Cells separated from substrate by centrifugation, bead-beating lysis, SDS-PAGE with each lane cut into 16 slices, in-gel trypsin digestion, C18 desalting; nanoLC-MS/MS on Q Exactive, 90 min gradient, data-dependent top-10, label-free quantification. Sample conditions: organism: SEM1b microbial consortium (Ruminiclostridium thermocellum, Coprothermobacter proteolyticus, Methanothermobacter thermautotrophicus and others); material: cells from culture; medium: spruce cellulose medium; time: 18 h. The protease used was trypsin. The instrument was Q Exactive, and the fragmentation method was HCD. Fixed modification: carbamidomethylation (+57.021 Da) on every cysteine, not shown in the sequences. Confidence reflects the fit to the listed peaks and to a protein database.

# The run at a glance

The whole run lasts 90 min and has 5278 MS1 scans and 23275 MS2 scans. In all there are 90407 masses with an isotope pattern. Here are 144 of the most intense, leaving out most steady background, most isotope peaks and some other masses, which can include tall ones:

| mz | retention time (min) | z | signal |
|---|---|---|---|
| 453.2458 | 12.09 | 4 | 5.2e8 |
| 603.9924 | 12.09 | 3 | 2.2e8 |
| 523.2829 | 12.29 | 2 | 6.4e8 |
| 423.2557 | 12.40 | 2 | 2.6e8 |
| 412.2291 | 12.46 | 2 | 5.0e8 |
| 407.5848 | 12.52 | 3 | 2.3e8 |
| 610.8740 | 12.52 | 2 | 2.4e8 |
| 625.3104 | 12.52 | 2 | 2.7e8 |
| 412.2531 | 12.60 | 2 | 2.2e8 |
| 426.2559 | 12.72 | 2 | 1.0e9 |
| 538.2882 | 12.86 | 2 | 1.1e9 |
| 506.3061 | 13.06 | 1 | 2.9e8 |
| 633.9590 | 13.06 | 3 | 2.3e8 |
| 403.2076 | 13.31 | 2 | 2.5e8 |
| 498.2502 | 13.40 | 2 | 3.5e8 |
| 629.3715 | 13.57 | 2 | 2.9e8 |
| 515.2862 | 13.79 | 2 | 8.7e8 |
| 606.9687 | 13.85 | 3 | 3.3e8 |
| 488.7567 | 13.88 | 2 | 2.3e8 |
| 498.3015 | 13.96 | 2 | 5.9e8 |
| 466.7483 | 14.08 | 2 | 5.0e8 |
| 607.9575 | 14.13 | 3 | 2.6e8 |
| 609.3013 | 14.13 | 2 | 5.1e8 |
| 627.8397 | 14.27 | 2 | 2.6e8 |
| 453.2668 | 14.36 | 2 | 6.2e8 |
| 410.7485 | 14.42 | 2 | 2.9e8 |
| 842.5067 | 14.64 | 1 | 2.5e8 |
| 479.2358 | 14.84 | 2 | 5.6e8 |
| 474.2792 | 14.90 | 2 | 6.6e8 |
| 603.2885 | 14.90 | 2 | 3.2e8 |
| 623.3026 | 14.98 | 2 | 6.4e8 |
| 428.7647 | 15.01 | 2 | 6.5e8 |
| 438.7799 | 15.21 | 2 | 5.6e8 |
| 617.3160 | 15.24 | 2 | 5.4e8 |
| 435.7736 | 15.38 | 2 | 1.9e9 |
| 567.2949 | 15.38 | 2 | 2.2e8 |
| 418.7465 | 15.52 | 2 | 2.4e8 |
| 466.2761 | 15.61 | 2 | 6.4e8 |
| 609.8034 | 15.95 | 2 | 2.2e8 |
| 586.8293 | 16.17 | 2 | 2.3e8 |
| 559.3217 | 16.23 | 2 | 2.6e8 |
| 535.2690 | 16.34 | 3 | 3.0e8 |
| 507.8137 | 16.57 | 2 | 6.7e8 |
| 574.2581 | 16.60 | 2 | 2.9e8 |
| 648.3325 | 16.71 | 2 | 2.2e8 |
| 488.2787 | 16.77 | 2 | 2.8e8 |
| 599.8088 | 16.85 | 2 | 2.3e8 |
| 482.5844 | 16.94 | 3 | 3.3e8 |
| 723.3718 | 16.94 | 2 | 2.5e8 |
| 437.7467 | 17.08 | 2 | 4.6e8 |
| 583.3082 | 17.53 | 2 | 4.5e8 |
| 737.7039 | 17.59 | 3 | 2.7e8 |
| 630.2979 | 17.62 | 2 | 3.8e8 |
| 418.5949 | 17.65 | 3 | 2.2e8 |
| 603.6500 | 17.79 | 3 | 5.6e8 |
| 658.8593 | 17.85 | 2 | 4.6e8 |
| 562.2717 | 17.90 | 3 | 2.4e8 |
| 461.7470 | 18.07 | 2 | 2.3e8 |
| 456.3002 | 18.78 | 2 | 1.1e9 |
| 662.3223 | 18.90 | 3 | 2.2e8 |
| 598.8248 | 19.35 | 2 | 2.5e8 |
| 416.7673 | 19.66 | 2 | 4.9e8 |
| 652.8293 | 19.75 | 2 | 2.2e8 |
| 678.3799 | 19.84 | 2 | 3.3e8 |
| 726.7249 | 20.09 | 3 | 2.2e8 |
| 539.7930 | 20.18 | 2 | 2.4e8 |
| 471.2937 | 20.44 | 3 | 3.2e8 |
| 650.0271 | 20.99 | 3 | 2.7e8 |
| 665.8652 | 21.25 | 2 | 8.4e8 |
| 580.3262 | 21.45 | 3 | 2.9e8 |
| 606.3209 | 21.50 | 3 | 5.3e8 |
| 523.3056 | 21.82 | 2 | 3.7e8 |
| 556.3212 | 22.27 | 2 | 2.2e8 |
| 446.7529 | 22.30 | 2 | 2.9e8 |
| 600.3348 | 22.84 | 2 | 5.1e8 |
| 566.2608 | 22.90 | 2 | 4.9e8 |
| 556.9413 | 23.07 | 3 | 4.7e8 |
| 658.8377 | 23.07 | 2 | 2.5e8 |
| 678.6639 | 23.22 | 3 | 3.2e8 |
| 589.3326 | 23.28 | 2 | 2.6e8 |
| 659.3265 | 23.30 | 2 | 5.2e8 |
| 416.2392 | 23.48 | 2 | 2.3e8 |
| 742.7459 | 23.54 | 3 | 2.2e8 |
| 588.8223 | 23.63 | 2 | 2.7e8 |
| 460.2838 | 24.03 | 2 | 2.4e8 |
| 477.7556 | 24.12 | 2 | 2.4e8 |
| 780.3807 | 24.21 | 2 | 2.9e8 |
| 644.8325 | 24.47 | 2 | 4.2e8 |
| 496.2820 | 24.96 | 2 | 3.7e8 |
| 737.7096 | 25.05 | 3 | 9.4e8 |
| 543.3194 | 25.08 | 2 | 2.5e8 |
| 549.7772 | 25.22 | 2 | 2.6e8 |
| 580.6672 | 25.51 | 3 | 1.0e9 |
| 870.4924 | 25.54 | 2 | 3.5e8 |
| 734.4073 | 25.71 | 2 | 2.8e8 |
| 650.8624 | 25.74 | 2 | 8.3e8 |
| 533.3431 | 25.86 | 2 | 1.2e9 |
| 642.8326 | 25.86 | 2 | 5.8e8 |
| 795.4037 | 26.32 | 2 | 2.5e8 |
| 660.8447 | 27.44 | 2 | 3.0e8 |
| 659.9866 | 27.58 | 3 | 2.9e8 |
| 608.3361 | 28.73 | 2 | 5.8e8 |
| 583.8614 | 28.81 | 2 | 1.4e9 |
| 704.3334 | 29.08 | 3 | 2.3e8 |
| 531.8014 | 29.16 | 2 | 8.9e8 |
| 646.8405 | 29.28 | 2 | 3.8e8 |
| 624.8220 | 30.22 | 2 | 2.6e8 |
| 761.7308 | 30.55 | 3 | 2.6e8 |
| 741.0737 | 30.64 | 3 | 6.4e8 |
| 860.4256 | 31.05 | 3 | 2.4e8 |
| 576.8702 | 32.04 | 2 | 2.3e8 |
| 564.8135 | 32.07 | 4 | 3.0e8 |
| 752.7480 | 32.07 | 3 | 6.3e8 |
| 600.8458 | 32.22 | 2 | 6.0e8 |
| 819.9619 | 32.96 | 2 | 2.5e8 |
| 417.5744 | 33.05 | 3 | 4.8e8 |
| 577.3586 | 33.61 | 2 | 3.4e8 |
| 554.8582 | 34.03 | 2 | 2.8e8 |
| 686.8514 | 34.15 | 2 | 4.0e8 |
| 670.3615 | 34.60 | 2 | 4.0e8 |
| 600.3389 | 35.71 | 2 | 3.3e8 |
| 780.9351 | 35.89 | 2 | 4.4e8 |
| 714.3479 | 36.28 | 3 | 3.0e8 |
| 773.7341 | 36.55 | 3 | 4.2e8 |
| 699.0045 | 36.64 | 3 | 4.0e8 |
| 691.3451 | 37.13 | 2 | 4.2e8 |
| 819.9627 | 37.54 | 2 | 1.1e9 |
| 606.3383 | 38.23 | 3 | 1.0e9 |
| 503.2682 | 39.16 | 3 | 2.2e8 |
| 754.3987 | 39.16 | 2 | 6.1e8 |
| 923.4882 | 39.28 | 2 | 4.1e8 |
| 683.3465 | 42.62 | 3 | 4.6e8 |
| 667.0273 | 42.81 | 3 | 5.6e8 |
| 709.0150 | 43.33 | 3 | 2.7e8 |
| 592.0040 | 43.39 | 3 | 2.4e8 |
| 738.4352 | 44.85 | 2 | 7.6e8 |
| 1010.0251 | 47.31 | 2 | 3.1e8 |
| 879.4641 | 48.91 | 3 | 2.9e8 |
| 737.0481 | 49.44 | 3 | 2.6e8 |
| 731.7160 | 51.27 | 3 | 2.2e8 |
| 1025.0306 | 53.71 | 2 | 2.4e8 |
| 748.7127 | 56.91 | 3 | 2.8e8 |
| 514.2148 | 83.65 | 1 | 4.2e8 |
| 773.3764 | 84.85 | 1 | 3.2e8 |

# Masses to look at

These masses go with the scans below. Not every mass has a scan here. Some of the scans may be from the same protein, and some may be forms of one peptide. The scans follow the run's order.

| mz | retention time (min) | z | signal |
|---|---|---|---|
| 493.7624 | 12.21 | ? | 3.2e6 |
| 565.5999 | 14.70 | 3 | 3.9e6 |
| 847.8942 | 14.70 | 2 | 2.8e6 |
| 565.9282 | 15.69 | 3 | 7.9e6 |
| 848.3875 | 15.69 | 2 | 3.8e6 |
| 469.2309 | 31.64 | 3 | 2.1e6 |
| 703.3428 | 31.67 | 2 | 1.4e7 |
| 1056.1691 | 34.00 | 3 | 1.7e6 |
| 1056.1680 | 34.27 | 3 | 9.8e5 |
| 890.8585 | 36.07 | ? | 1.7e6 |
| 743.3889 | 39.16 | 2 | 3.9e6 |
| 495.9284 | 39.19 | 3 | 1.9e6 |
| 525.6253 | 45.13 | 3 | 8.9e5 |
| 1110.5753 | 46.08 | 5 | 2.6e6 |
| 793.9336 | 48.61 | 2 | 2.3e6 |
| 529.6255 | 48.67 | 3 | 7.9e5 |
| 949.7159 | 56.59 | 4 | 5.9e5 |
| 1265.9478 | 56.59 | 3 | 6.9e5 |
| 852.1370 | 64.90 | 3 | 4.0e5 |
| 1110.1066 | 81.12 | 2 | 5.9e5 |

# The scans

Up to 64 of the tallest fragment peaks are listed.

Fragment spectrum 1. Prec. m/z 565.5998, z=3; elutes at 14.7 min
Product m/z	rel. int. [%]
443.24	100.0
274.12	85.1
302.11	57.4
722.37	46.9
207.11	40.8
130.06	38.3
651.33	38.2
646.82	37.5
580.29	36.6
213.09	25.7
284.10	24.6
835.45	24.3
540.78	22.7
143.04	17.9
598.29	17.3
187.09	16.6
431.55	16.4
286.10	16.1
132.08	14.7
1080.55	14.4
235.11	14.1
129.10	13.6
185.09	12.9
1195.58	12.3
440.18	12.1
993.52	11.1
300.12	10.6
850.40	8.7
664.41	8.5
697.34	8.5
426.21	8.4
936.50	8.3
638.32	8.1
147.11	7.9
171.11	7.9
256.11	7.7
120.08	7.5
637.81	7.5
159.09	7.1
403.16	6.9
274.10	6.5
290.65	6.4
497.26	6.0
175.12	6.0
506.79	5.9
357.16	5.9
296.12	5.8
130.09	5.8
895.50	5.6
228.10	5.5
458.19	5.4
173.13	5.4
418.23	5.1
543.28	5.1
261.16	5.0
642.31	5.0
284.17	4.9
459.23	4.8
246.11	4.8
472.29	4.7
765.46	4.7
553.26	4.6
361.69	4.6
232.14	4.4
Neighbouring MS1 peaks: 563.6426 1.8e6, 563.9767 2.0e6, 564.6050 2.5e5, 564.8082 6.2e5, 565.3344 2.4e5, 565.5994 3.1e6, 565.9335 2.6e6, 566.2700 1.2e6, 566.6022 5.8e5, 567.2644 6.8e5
Labelled peaks:
y1	175.12
y2	232.14
y4	443.24
y5	580.29
y5++	290.65
y6	651.33
y7	722.37
y7++	361.69
y8	835.45
y8++	418.23
y9	936.50
y10	993.52
y10++	497.26
y11	1080.55
y11++	540.78
y12	1195.58
y12++	598.29
y13++	646.82
y13+++	431.55
y14++	697.34
b2	302.11
b3	403.16
y4-NH3	426.21
y13-H2O++	637.81
b2-H2O	284.10
a2	274.12
PD-CO internal	185.09
PD internal	213.09
SGT-H2O internal	228.10
SGT internal	246.11
PDS internal	300.12
PDSGT internal	458.19
immonium W	159.09
y13-H2O++ isotope	638.32
Possible identities:
1. DWTPDSGTLAAHPNGR (99%)
Protein: Phosphoenolpyruvate carboxykinase [GTP] (pckG, A3DJE3, Acetivibrio thermocellus)

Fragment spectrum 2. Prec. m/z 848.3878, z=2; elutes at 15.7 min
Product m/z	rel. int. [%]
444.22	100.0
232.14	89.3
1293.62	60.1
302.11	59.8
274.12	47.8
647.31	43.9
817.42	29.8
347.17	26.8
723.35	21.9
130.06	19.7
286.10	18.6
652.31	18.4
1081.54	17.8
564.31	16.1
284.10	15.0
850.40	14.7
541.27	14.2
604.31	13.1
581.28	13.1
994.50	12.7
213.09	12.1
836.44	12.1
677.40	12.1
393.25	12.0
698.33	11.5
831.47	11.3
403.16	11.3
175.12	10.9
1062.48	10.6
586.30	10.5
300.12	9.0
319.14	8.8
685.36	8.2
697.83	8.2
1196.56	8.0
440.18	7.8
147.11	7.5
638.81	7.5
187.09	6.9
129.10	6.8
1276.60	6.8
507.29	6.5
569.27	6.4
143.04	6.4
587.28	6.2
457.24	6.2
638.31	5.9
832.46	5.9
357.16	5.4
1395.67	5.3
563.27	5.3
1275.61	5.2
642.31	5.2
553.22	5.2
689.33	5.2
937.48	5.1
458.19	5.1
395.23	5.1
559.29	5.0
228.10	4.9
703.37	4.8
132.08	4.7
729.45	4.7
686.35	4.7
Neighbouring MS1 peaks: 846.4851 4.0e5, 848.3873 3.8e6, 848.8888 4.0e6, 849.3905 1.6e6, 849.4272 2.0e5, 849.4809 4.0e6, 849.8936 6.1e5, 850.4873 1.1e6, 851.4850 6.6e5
Against scan 1, this peptide measures about 0.98 Da heavier. Recurring here: that scan's b2, b3, y1 and y2. Moved by the same mass: that scan's y4 to 444.22, y5 to 581.28, y6 to 652.31, y7 to 723.35, y8 to 836.44.
Labelled peaks:
y1	175.12
y2	232.14
y3	347.17
y4	444.22
y5	581.28
y6	652.31
y7	723.35
y8	836.44
y9	937.48
y10	994.50
y11	1081.54
y11++	541.27
y12	1196.56
y13	1293.62
y13++	647.31
y14++	697.83
b2	302.11
b3	403.16
y13-H2O	1275.61
y13-H2O++	638.31
b2-H2O	284.10
a2	274.12
PD internal	213.09
PDS internal	300.12
PDSGT internal	458.19
y13-H2O++ isotope	638.81
y14++ isotope	698.33
y13-H2O isotope	1276.60
Possible identities:
1. DWTPDSGTLAAHPN(deam)GR (99%)
Protein: Phosphoenolpyruvate carboxykinase [GTP] (pckG, A3DJE3, Acetivibrio thermocellus)

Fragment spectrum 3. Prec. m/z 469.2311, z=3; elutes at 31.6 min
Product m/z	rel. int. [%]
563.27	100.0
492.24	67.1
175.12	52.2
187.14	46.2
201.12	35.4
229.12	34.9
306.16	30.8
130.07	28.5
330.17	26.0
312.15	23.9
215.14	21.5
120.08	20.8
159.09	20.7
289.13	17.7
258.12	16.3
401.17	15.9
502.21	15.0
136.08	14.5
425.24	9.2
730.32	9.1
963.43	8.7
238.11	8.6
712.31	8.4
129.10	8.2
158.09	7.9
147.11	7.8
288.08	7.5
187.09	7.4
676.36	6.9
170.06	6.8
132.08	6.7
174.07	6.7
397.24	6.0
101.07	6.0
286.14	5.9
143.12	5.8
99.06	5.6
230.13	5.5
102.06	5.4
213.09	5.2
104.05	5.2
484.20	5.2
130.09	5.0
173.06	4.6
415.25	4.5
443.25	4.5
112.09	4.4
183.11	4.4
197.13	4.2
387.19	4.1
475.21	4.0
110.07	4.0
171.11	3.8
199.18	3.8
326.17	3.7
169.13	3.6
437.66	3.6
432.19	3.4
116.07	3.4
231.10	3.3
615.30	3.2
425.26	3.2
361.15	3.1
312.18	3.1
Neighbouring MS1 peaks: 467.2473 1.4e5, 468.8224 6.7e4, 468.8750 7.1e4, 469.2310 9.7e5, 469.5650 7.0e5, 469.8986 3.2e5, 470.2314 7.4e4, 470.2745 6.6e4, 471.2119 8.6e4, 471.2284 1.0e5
Labelled peaks:
y1	175.12
y2	306.16
y3	492.24
y4	563.27
y5	676.36
y8	963.43
b2	229.12
b3	330.17
b4	443.25
b6	615.30
b7	730.32
y1-NH3	158.09
y2-NH3	289.13
y3-NH3	475.21
y3-NH3++	238.11
y6-H2O++	387.19
b3-H2O	312.15
b4-H2O	425.24
b7-H2O	712.31
a2	201.12
a4	415.25
IG-CO internal	143.12
IG internal	171.11
GD internal	173.06
TI-CO internal	187.14
TI-H2O internal	197.13
ET-H2O internal	213.09
TI internal	215.14
AW-CO internal	230.13
ET internal	231.10
AW internal	258.12
IGD internal	286.14
GDD internal	288.08
IGDD internal	401.17
immonium E	102.06
immonium M	104.05
immonium R-NH3	112.09
immonium W	159.09
Possible identities:
1. VETIGDDIAWMR (99%)
Protein: Phosphoenolpyruvate carboxykinase [GTP] (pckG, A3DJE3, Acetivibrio thermocellus)

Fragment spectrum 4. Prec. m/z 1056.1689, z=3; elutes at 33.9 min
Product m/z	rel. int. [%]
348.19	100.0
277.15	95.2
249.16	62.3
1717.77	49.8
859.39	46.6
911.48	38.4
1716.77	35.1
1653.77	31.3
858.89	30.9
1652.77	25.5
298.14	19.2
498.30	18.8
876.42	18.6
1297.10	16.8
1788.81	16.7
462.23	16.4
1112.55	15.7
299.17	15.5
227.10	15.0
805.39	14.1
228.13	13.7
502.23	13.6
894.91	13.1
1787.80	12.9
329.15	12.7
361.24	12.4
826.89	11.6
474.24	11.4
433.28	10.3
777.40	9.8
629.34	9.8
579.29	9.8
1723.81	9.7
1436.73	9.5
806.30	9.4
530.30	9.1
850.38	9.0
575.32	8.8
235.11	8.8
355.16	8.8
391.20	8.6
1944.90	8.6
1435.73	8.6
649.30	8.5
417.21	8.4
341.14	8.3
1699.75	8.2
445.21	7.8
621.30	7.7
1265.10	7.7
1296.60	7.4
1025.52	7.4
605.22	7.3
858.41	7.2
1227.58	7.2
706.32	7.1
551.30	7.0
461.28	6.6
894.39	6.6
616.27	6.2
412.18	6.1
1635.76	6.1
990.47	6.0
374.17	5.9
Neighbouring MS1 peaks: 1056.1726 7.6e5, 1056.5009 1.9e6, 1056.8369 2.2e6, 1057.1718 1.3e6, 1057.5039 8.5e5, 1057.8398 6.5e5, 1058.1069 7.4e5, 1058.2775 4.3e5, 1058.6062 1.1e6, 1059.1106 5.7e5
Labelled peaks:
y3	361.24
y4	498.30
y5	629.34
y8	911.48
y9	1025.52
y10	1112.55
y11	1227.58
y16	1716.77
y16++	858.89
y17	1787.80
y25++	1296.60
b2	277.15
b3	348.19
b4	461.28
b5	575.32
y16-CH4SO	1652.77
y16-NH3	1699.75
y16-CH4SO++	826.89
y16-NH3++	850.38
y17-CH4SO	1723.81
a2	249.16
a4	433.28
PE internal	227.10
IN internal	228.13
YA internal	235.11
PEA internal	298.14
AIN internal	299.17
NPE internal	341.14
PEAG internal	355.16
NPEA internal	412.18
YAIN internal	462.23
PEAGF internal	502.23
PGTSM(ox)D internal	605.22
PEAGFF internal	649.30
y16++ isotope	859.39
y25++ isotope	1297.10
y16-CH4SO isotope	1653.77
y16 isotope	1717.77
y17 isotope	1788.81
Possible identities:
1. LYAINPEAGFFGVAPGTSM(ox)DSNPNAMHTIK (90%)
Protein: Phosphoenolpyruvate carboxykinase [GTP] (pckG, A3DJE3, Acetivibrio thermocellus)

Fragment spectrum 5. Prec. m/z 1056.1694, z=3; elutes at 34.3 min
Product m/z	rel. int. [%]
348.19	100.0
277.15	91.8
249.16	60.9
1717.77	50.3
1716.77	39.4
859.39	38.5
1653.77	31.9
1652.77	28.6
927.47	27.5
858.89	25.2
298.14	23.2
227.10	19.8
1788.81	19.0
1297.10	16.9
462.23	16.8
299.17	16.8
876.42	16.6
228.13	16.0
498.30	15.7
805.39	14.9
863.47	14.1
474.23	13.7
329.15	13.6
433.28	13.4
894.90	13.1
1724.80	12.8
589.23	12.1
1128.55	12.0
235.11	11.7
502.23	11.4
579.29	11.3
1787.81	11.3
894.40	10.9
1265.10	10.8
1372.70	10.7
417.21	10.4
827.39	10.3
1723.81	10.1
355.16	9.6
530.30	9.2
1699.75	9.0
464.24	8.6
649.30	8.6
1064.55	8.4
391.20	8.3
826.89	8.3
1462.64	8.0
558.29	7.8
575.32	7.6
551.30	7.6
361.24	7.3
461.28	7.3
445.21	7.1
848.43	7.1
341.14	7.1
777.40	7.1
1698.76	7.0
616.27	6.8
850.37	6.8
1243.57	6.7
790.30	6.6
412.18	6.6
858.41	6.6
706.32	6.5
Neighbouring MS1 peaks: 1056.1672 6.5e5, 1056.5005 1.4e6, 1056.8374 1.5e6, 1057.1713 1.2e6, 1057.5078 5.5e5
Same precursor as scan 4 and at about the same time. A modification may sit on another residue here, which would move the fragments between the two sites. The peaks in common include that scan's b3, b4, b5, y3, y4, y16, y16++ and y17.
Labelled peaks:
y3	361.24
y4	498.30
y8	927.47
y8++	464.24
y10	1128.55
y11	1243.57
y16	1716.77
y16++	858.89
y17	1787.81
y17++	894.40
b2	277.15
b3	348.19
b4	461.28
b5	575.32
y8-CH4SO	863.47
y10-CH4SO	1064.55
y16-CH4SO	1652.77
y16-H2O	1698.76
y16-NH3	1699.75
y16-CH4SO++	826.89
y16-NH3++	850.37
y17-CH4SO	1723.81
b5-NH3	558.29
a2	249.16
a4	433.28
PE internal	227.10
IN internal	228.13
YA internal	235.11
PEA internal	298.14
AIN internal	299.17
NPE internal	341.14
PEAG internal	355.16
NPEA internal	412.18
YAIN internal	462.23
PEAGF internal	502.23
PGTSMD internal	589.23
PEAGFF internal	649.30
y16-CH4SO++ isotope	827.39
y16++ isotope	859.39
y17++ isotope	894.90
y16-CH4SO isotope	1653.77
y16 isotope	1717.77
y17-CH4SO isotope	1724.80
y17 isotope	1788.81
Possible identities:
1. LYAINPEAGFFGVAPGTSMDSNPNAM(ox)HTIK (90%)
Protein: Phosphoenolpyruvate carboxykinase [GTP] (pckG, A3DJE3, Acetivibrio thermocellus)

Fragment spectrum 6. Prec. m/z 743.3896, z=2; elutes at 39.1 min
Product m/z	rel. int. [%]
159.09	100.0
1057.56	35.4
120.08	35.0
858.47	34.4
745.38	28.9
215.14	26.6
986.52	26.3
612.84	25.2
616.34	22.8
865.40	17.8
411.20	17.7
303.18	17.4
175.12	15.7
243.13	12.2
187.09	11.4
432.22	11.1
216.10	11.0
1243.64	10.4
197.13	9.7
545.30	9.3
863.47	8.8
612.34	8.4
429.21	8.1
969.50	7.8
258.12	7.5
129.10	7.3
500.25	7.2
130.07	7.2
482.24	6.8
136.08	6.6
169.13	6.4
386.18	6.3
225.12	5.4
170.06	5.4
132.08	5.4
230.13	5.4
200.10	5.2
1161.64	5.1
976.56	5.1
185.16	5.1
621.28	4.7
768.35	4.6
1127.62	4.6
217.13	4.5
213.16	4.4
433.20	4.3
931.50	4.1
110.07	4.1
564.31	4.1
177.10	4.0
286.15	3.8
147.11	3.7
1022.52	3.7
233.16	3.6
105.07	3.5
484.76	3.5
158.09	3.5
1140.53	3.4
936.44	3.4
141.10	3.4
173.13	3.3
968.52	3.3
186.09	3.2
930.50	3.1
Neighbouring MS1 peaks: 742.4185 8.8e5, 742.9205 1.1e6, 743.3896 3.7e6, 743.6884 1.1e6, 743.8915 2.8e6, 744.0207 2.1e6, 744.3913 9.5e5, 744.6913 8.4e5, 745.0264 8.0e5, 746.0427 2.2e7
Labelled peaks:
y1	175.12
y2	303.18
y3	432.22
y4	545.30
y5	616.34
y6	745.38
y7	858.47
y8	986.52
y9	1057.56
y10	1243.64
b2	243.13
b3	429.21
b4	500.25
y1-NH3	158.09
y2-NH3	286.15
y8-H2O	968.52
y8-NH3	969.50
y8-H2O++	484.76
b2-H2O	225.12
b3-H2O	411.20
b4-H2O	482.24
a2	215.14
AQ internal	200.10
WA-CO internal	230.13
WA internal	258.12
WAQ internal	386.18
immonium W	159.09
Possible identities:
1. ELWAQLEALEQR (99%)
Protein: Phosphoenolpyruvate carboxykinase [GTP] (pckG, A3DJE3, Acetivibrio thermocellus)

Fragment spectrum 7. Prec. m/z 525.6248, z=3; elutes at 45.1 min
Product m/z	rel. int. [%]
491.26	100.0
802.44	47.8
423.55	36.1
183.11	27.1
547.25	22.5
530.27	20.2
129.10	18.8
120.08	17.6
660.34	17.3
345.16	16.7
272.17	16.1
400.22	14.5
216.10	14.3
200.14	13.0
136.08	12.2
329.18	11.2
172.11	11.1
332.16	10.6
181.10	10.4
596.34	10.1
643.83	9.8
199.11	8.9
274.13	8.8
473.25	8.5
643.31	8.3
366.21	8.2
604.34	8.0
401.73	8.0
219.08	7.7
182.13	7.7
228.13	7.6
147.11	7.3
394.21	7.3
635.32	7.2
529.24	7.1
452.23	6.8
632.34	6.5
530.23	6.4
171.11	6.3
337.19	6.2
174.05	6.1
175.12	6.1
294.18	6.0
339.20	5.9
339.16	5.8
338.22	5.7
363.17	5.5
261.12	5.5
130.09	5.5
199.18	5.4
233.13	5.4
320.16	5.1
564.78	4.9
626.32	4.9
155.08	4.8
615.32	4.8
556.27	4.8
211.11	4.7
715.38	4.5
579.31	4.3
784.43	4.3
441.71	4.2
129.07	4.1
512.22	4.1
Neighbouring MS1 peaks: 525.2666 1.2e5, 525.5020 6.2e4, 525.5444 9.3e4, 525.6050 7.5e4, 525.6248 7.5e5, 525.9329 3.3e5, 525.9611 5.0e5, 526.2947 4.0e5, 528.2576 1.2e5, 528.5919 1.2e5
Labelled peaks:
y1	147.11
y2	337.19
y3	394.21
y4	491.26
y5	604.34
y7	802.44
y7++	401.73
b2	216.10
b3	329.18
b4	400.22
b5	547.25
b6	660.34
y1-H2O	129.10
y1-NH3	130.09
y2-NH3	320.16
y4-H2O	473.25
y7-H2O	784.43
b5-H2O	529.24
b5-NH3	530.23
b6-CH4SO	596.34
b6-NH3	643.31
a6	632.34
PG internal	155.08
PT-CO internal	171.11
PT-H2O internal	181.10
PT internal	199.11
NL-CO internal	200.14
AM(ox) internal	219.08
NL internal	228.13
M(ox)L-CO internal	233.13
M(ox)L internal	261.12
LAM(ox) internal	332.16
PGW(kyn) internal	345.16
Possible identities:
1. TNLAM(ox)LIPTIPGW(kyn)K (90%)
Protein: Phosphoenolpyruvate carboxykinase [GTP] (pckG, A3DJE3, Acetivibrio thermocellus)

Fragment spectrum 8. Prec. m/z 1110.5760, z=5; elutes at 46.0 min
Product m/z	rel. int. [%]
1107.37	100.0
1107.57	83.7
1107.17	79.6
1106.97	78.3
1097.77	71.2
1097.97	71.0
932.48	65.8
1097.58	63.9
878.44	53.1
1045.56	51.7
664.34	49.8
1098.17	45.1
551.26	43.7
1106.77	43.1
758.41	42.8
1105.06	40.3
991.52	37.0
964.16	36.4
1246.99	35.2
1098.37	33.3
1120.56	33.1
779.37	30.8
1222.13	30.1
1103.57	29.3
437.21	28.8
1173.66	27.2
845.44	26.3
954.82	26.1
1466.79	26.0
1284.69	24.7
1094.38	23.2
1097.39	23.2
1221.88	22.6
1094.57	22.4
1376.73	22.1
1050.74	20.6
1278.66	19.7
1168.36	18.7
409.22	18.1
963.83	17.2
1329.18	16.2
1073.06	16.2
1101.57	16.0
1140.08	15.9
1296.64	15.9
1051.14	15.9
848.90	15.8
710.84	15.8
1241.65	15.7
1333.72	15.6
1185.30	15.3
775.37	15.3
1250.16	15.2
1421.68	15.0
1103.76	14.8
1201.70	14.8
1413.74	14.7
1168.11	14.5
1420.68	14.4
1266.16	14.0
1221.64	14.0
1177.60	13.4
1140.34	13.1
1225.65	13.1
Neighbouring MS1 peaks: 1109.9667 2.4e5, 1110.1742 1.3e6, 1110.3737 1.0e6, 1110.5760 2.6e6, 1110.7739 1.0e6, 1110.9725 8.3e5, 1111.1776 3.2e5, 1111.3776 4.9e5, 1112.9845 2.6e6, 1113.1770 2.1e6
Labelled peaks: none
Possible identities: no reliable match

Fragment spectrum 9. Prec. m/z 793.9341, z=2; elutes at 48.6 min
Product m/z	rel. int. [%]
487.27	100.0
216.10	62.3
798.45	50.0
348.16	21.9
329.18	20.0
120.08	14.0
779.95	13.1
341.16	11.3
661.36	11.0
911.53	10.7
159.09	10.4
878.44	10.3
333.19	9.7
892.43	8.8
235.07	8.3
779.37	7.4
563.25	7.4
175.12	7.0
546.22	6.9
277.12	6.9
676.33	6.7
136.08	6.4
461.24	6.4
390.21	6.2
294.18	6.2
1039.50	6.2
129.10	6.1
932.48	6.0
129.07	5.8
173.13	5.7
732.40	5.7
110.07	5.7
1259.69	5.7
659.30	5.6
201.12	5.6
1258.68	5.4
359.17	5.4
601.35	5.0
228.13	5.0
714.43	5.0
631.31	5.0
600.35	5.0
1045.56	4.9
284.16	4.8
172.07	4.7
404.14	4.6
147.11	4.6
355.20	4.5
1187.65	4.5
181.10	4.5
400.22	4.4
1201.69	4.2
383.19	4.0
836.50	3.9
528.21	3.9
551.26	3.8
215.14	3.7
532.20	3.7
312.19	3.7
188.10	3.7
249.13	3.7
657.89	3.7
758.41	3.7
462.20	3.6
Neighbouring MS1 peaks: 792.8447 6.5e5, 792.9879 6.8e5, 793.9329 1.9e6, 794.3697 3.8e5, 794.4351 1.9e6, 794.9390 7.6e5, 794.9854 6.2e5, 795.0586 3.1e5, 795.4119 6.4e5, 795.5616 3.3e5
Against scan 7, this peptide measures about 12.00 Da heavier. Recurring here: scan 7's b2, b3, b4 and y1.
Labelled peaks:
y1	147.11
y2	333.19
y3	390.21
y4	487.27
y5	600.35
y7	798.45
y8	911.53
y10	1187.65
y11	1258.68
b2	216.10
b3	329.18
b4	400.22
b5	563.25
b6	676.33
y1-H2O	129.10
b4-NH3	383.19
b5-NH3	546.22
b6-NH3	659.30
a2	188.10
TI internal	215.14
NL internal	228.13
AM(diox) internal	235.07
M(diox)L-CO internal	249.13
M(diox)L internal	277.12
IPT-H2O internal	294.18
IPT internal	312.19
PGW internal	341.16
LAM(diox) internal	348.16
LAM(diox)L internal	461.24
NLAM(diox) internal	462.20
immonium W	159.09
y11 isotope	1259.69
Possible identities:
1. TNLAM(diox)LIPTIPGWK (90%)
Protein: Phosphoenolpyruvate carboxykinase [GTP] (pckG, A3DJE3, Acetivibrio thermocellus)

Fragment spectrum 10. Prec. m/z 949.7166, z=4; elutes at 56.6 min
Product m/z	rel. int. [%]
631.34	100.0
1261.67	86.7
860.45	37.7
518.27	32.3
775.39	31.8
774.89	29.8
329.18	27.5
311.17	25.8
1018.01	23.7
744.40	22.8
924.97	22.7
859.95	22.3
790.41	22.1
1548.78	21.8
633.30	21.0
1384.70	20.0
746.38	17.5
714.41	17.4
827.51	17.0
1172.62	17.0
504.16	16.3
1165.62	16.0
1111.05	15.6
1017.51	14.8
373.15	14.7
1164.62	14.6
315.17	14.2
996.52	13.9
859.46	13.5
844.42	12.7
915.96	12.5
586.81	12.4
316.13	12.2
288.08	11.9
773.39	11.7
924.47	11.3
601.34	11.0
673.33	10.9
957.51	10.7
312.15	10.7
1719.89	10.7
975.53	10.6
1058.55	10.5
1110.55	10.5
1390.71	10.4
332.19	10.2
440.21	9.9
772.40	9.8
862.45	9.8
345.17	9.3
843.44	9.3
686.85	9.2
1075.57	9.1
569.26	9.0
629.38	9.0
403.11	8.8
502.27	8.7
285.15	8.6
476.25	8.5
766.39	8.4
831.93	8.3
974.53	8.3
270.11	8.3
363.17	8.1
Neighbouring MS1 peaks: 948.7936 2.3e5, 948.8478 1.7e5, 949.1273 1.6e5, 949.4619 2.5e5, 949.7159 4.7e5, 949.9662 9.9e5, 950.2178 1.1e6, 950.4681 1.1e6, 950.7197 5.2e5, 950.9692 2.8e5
Labelled peaks:
y3	332.19
y4	518.27
y5	633.30
y6	746.38
y7	859.46
y8	996.52
y10	1164.62
y11	1261.67
y11++	631.34
y12	1390.71
y14	1548.78
y14++	774.89
y16++	859.95
y17++	924.47
y18++	1017.51
y19++	1110.55
b3	329.18
b4	476.25
b7	790.41
b9	974.53
b10	1075.57
y3-NH3	315.17
y12-H2O++	686.85
b3-H2O	311.17
b3-NH3	312.15
b6-H2O	673.33
b7-H2O	772.40
b8-H2O	843.44
b8-NH3	844.42
b10-NH3	1058.55
NVA internal	285.15
DDG internal	288.08
WE internal	316.13
FTN internal	363.17
DDGD internal	403.11
PPAHLI internal	629.38
y14++ isotope	775.39
y16++ isotope	860.45
y17++ isotope	924.97
y18++ isotope	1018.01
y19++ isotope	1111.05
y10 isotope	1165.62
Possible identities:
1. NTIFTNVALTDDGDVWWEGIGTEPPAHLIDWQGK (99%)
Protein: Phosphoenolpyruvate carboxykinase [GTP] (pckG, A3DJE3, Acetivibrio thermocellus)

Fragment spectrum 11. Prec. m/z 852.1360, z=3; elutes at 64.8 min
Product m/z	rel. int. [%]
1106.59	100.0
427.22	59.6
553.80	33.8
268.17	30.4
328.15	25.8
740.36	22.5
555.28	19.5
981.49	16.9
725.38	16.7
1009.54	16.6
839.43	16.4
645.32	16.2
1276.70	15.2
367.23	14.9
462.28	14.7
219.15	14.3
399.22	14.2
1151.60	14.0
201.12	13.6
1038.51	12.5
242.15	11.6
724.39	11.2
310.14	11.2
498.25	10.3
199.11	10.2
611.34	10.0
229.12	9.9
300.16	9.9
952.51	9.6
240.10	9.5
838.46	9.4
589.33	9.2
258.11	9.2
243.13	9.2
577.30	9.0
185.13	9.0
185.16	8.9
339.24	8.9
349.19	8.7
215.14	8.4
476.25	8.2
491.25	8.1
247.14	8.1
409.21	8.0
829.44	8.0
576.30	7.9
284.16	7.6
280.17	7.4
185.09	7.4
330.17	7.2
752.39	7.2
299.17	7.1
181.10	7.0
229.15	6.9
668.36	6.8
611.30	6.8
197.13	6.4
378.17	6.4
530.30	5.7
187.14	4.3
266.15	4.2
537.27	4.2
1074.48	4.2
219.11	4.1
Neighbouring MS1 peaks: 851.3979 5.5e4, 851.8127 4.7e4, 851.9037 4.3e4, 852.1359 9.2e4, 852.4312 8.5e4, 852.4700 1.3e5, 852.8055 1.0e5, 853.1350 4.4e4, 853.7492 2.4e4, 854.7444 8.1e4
Labelled peaks:
y3	349.19
y4	462.28
y5	577.30
y6	740.36
y7	839.43
y8	952.51
y9	1009.54
y10	1106.59
y10++	553.80
y12	1276.70
b2	185.13
b6	611.34
VPS-H2O internal	266.15
GLP internal	268.17
VPS internal	284.16
QLG internal	299.17
DLA internal	300.16
PTE-H2O internal	310.14
PTE internal	328.15
TEV internal	330.17
PGLV internal	367.23
VYD internal	378.17
PTEV internal	427.22
LVYD internal	491.25
PGLVY internal	530.30
PSIEQ internal	555.28
PTEVPS internal	611.30
PGLVYD internal	645.32
PSIEQL internal	668.36
Possible identities:
1. AIPTEVPSIEQLGLPGLVYDLAMK (90%)
Protein: Twitching motility protein (Cthe_1106, A3DEF9, Acetivibrio thermocellus)

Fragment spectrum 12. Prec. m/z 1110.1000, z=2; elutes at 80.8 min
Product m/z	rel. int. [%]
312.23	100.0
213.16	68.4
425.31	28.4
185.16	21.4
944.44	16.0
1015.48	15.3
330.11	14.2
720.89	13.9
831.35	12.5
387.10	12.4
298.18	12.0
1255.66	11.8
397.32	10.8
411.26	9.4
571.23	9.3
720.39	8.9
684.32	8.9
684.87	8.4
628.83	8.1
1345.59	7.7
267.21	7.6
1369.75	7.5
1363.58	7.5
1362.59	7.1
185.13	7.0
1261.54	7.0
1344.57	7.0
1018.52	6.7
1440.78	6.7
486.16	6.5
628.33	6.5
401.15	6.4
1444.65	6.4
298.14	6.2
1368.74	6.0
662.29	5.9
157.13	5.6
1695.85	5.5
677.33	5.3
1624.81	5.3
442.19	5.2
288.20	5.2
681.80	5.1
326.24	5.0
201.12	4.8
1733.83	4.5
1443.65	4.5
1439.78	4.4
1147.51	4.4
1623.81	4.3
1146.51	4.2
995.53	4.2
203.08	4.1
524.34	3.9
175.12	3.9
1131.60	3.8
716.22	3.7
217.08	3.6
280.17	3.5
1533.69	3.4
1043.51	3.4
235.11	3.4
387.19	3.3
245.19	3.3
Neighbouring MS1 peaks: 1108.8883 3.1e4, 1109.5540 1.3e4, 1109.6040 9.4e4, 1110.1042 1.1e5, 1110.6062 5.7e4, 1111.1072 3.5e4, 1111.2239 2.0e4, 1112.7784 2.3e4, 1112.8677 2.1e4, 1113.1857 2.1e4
Labelled peaks: none
Possible identities: none found

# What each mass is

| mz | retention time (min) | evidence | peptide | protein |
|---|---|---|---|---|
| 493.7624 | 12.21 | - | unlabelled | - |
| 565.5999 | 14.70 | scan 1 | DWTPDSGTLAAHPNGR | pckG |
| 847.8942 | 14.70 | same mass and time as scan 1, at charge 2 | DWTPDSGTLAAHPNGR | pckG |
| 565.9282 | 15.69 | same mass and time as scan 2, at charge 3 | DWTPDSGTLAAHPN(deam)GR | pckG |
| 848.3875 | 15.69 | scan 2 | DWTPDSGTLAAHPN(deam)GR | pckG |
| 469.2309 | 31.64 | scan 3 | VETIGDDIAWMR | pckG |
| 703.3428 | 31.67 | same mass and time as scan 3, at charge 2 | VETIGDDIAWMR | pckG |
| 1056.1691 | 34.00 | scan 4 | LYAINPEAGFFGVAPGTSM(ox)DSNPNAMHTIK | pckG |
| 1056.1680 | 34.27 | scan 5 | LYAINPEAGFFGVAPGTSMDSNPNAM(ox)HTIK | pckG |
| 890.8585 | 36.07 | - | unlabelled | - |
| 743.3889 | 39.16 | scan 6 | ELWAQLEALEQR | pckG |
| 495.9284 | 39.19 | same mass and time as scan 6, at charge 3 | ELWAQLEALEQR | pckG |
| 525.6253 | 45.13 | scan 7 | TNLAM(ox)LIPTIPGW(kyn)K | pckG |
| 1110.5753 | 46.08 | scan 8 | unlabelled | - |
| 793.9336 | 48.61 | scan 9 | TNLAM(diox)LIPTIPGWK | pckG |
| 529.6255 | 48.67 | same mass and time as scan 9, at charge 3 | TNLAM(diox)LIPTIPGWK | pckG |
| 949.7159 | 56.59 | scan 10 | NTIFTNVALTDDGDVWWEGIGTEPPAHLIDWQGK | pckG |
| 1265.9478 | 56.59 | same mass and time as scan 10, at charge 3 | NTIFTNVALTDDGDVWWEGIGTEPPAHLIDWQGK | pckG |
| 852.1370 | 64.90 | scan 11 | AIPTEVPSIEQLGLPGLVYDLAMK | Twitching motility protein (A3DEF9) |
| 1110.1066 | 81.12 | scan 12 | unlabelled | - |

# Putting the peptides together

- Scans 1, 2, 3, 4, 5, 6, 7, 9 and 10: 6 peptides of Phosphoenolpyruvate carboxykinase [GTP] (pckG, A3DJE3, Acetivibrio thermocellus). These scans cover residues 271-296, 303-332, 334-383 and 588-599 of its 605 residues.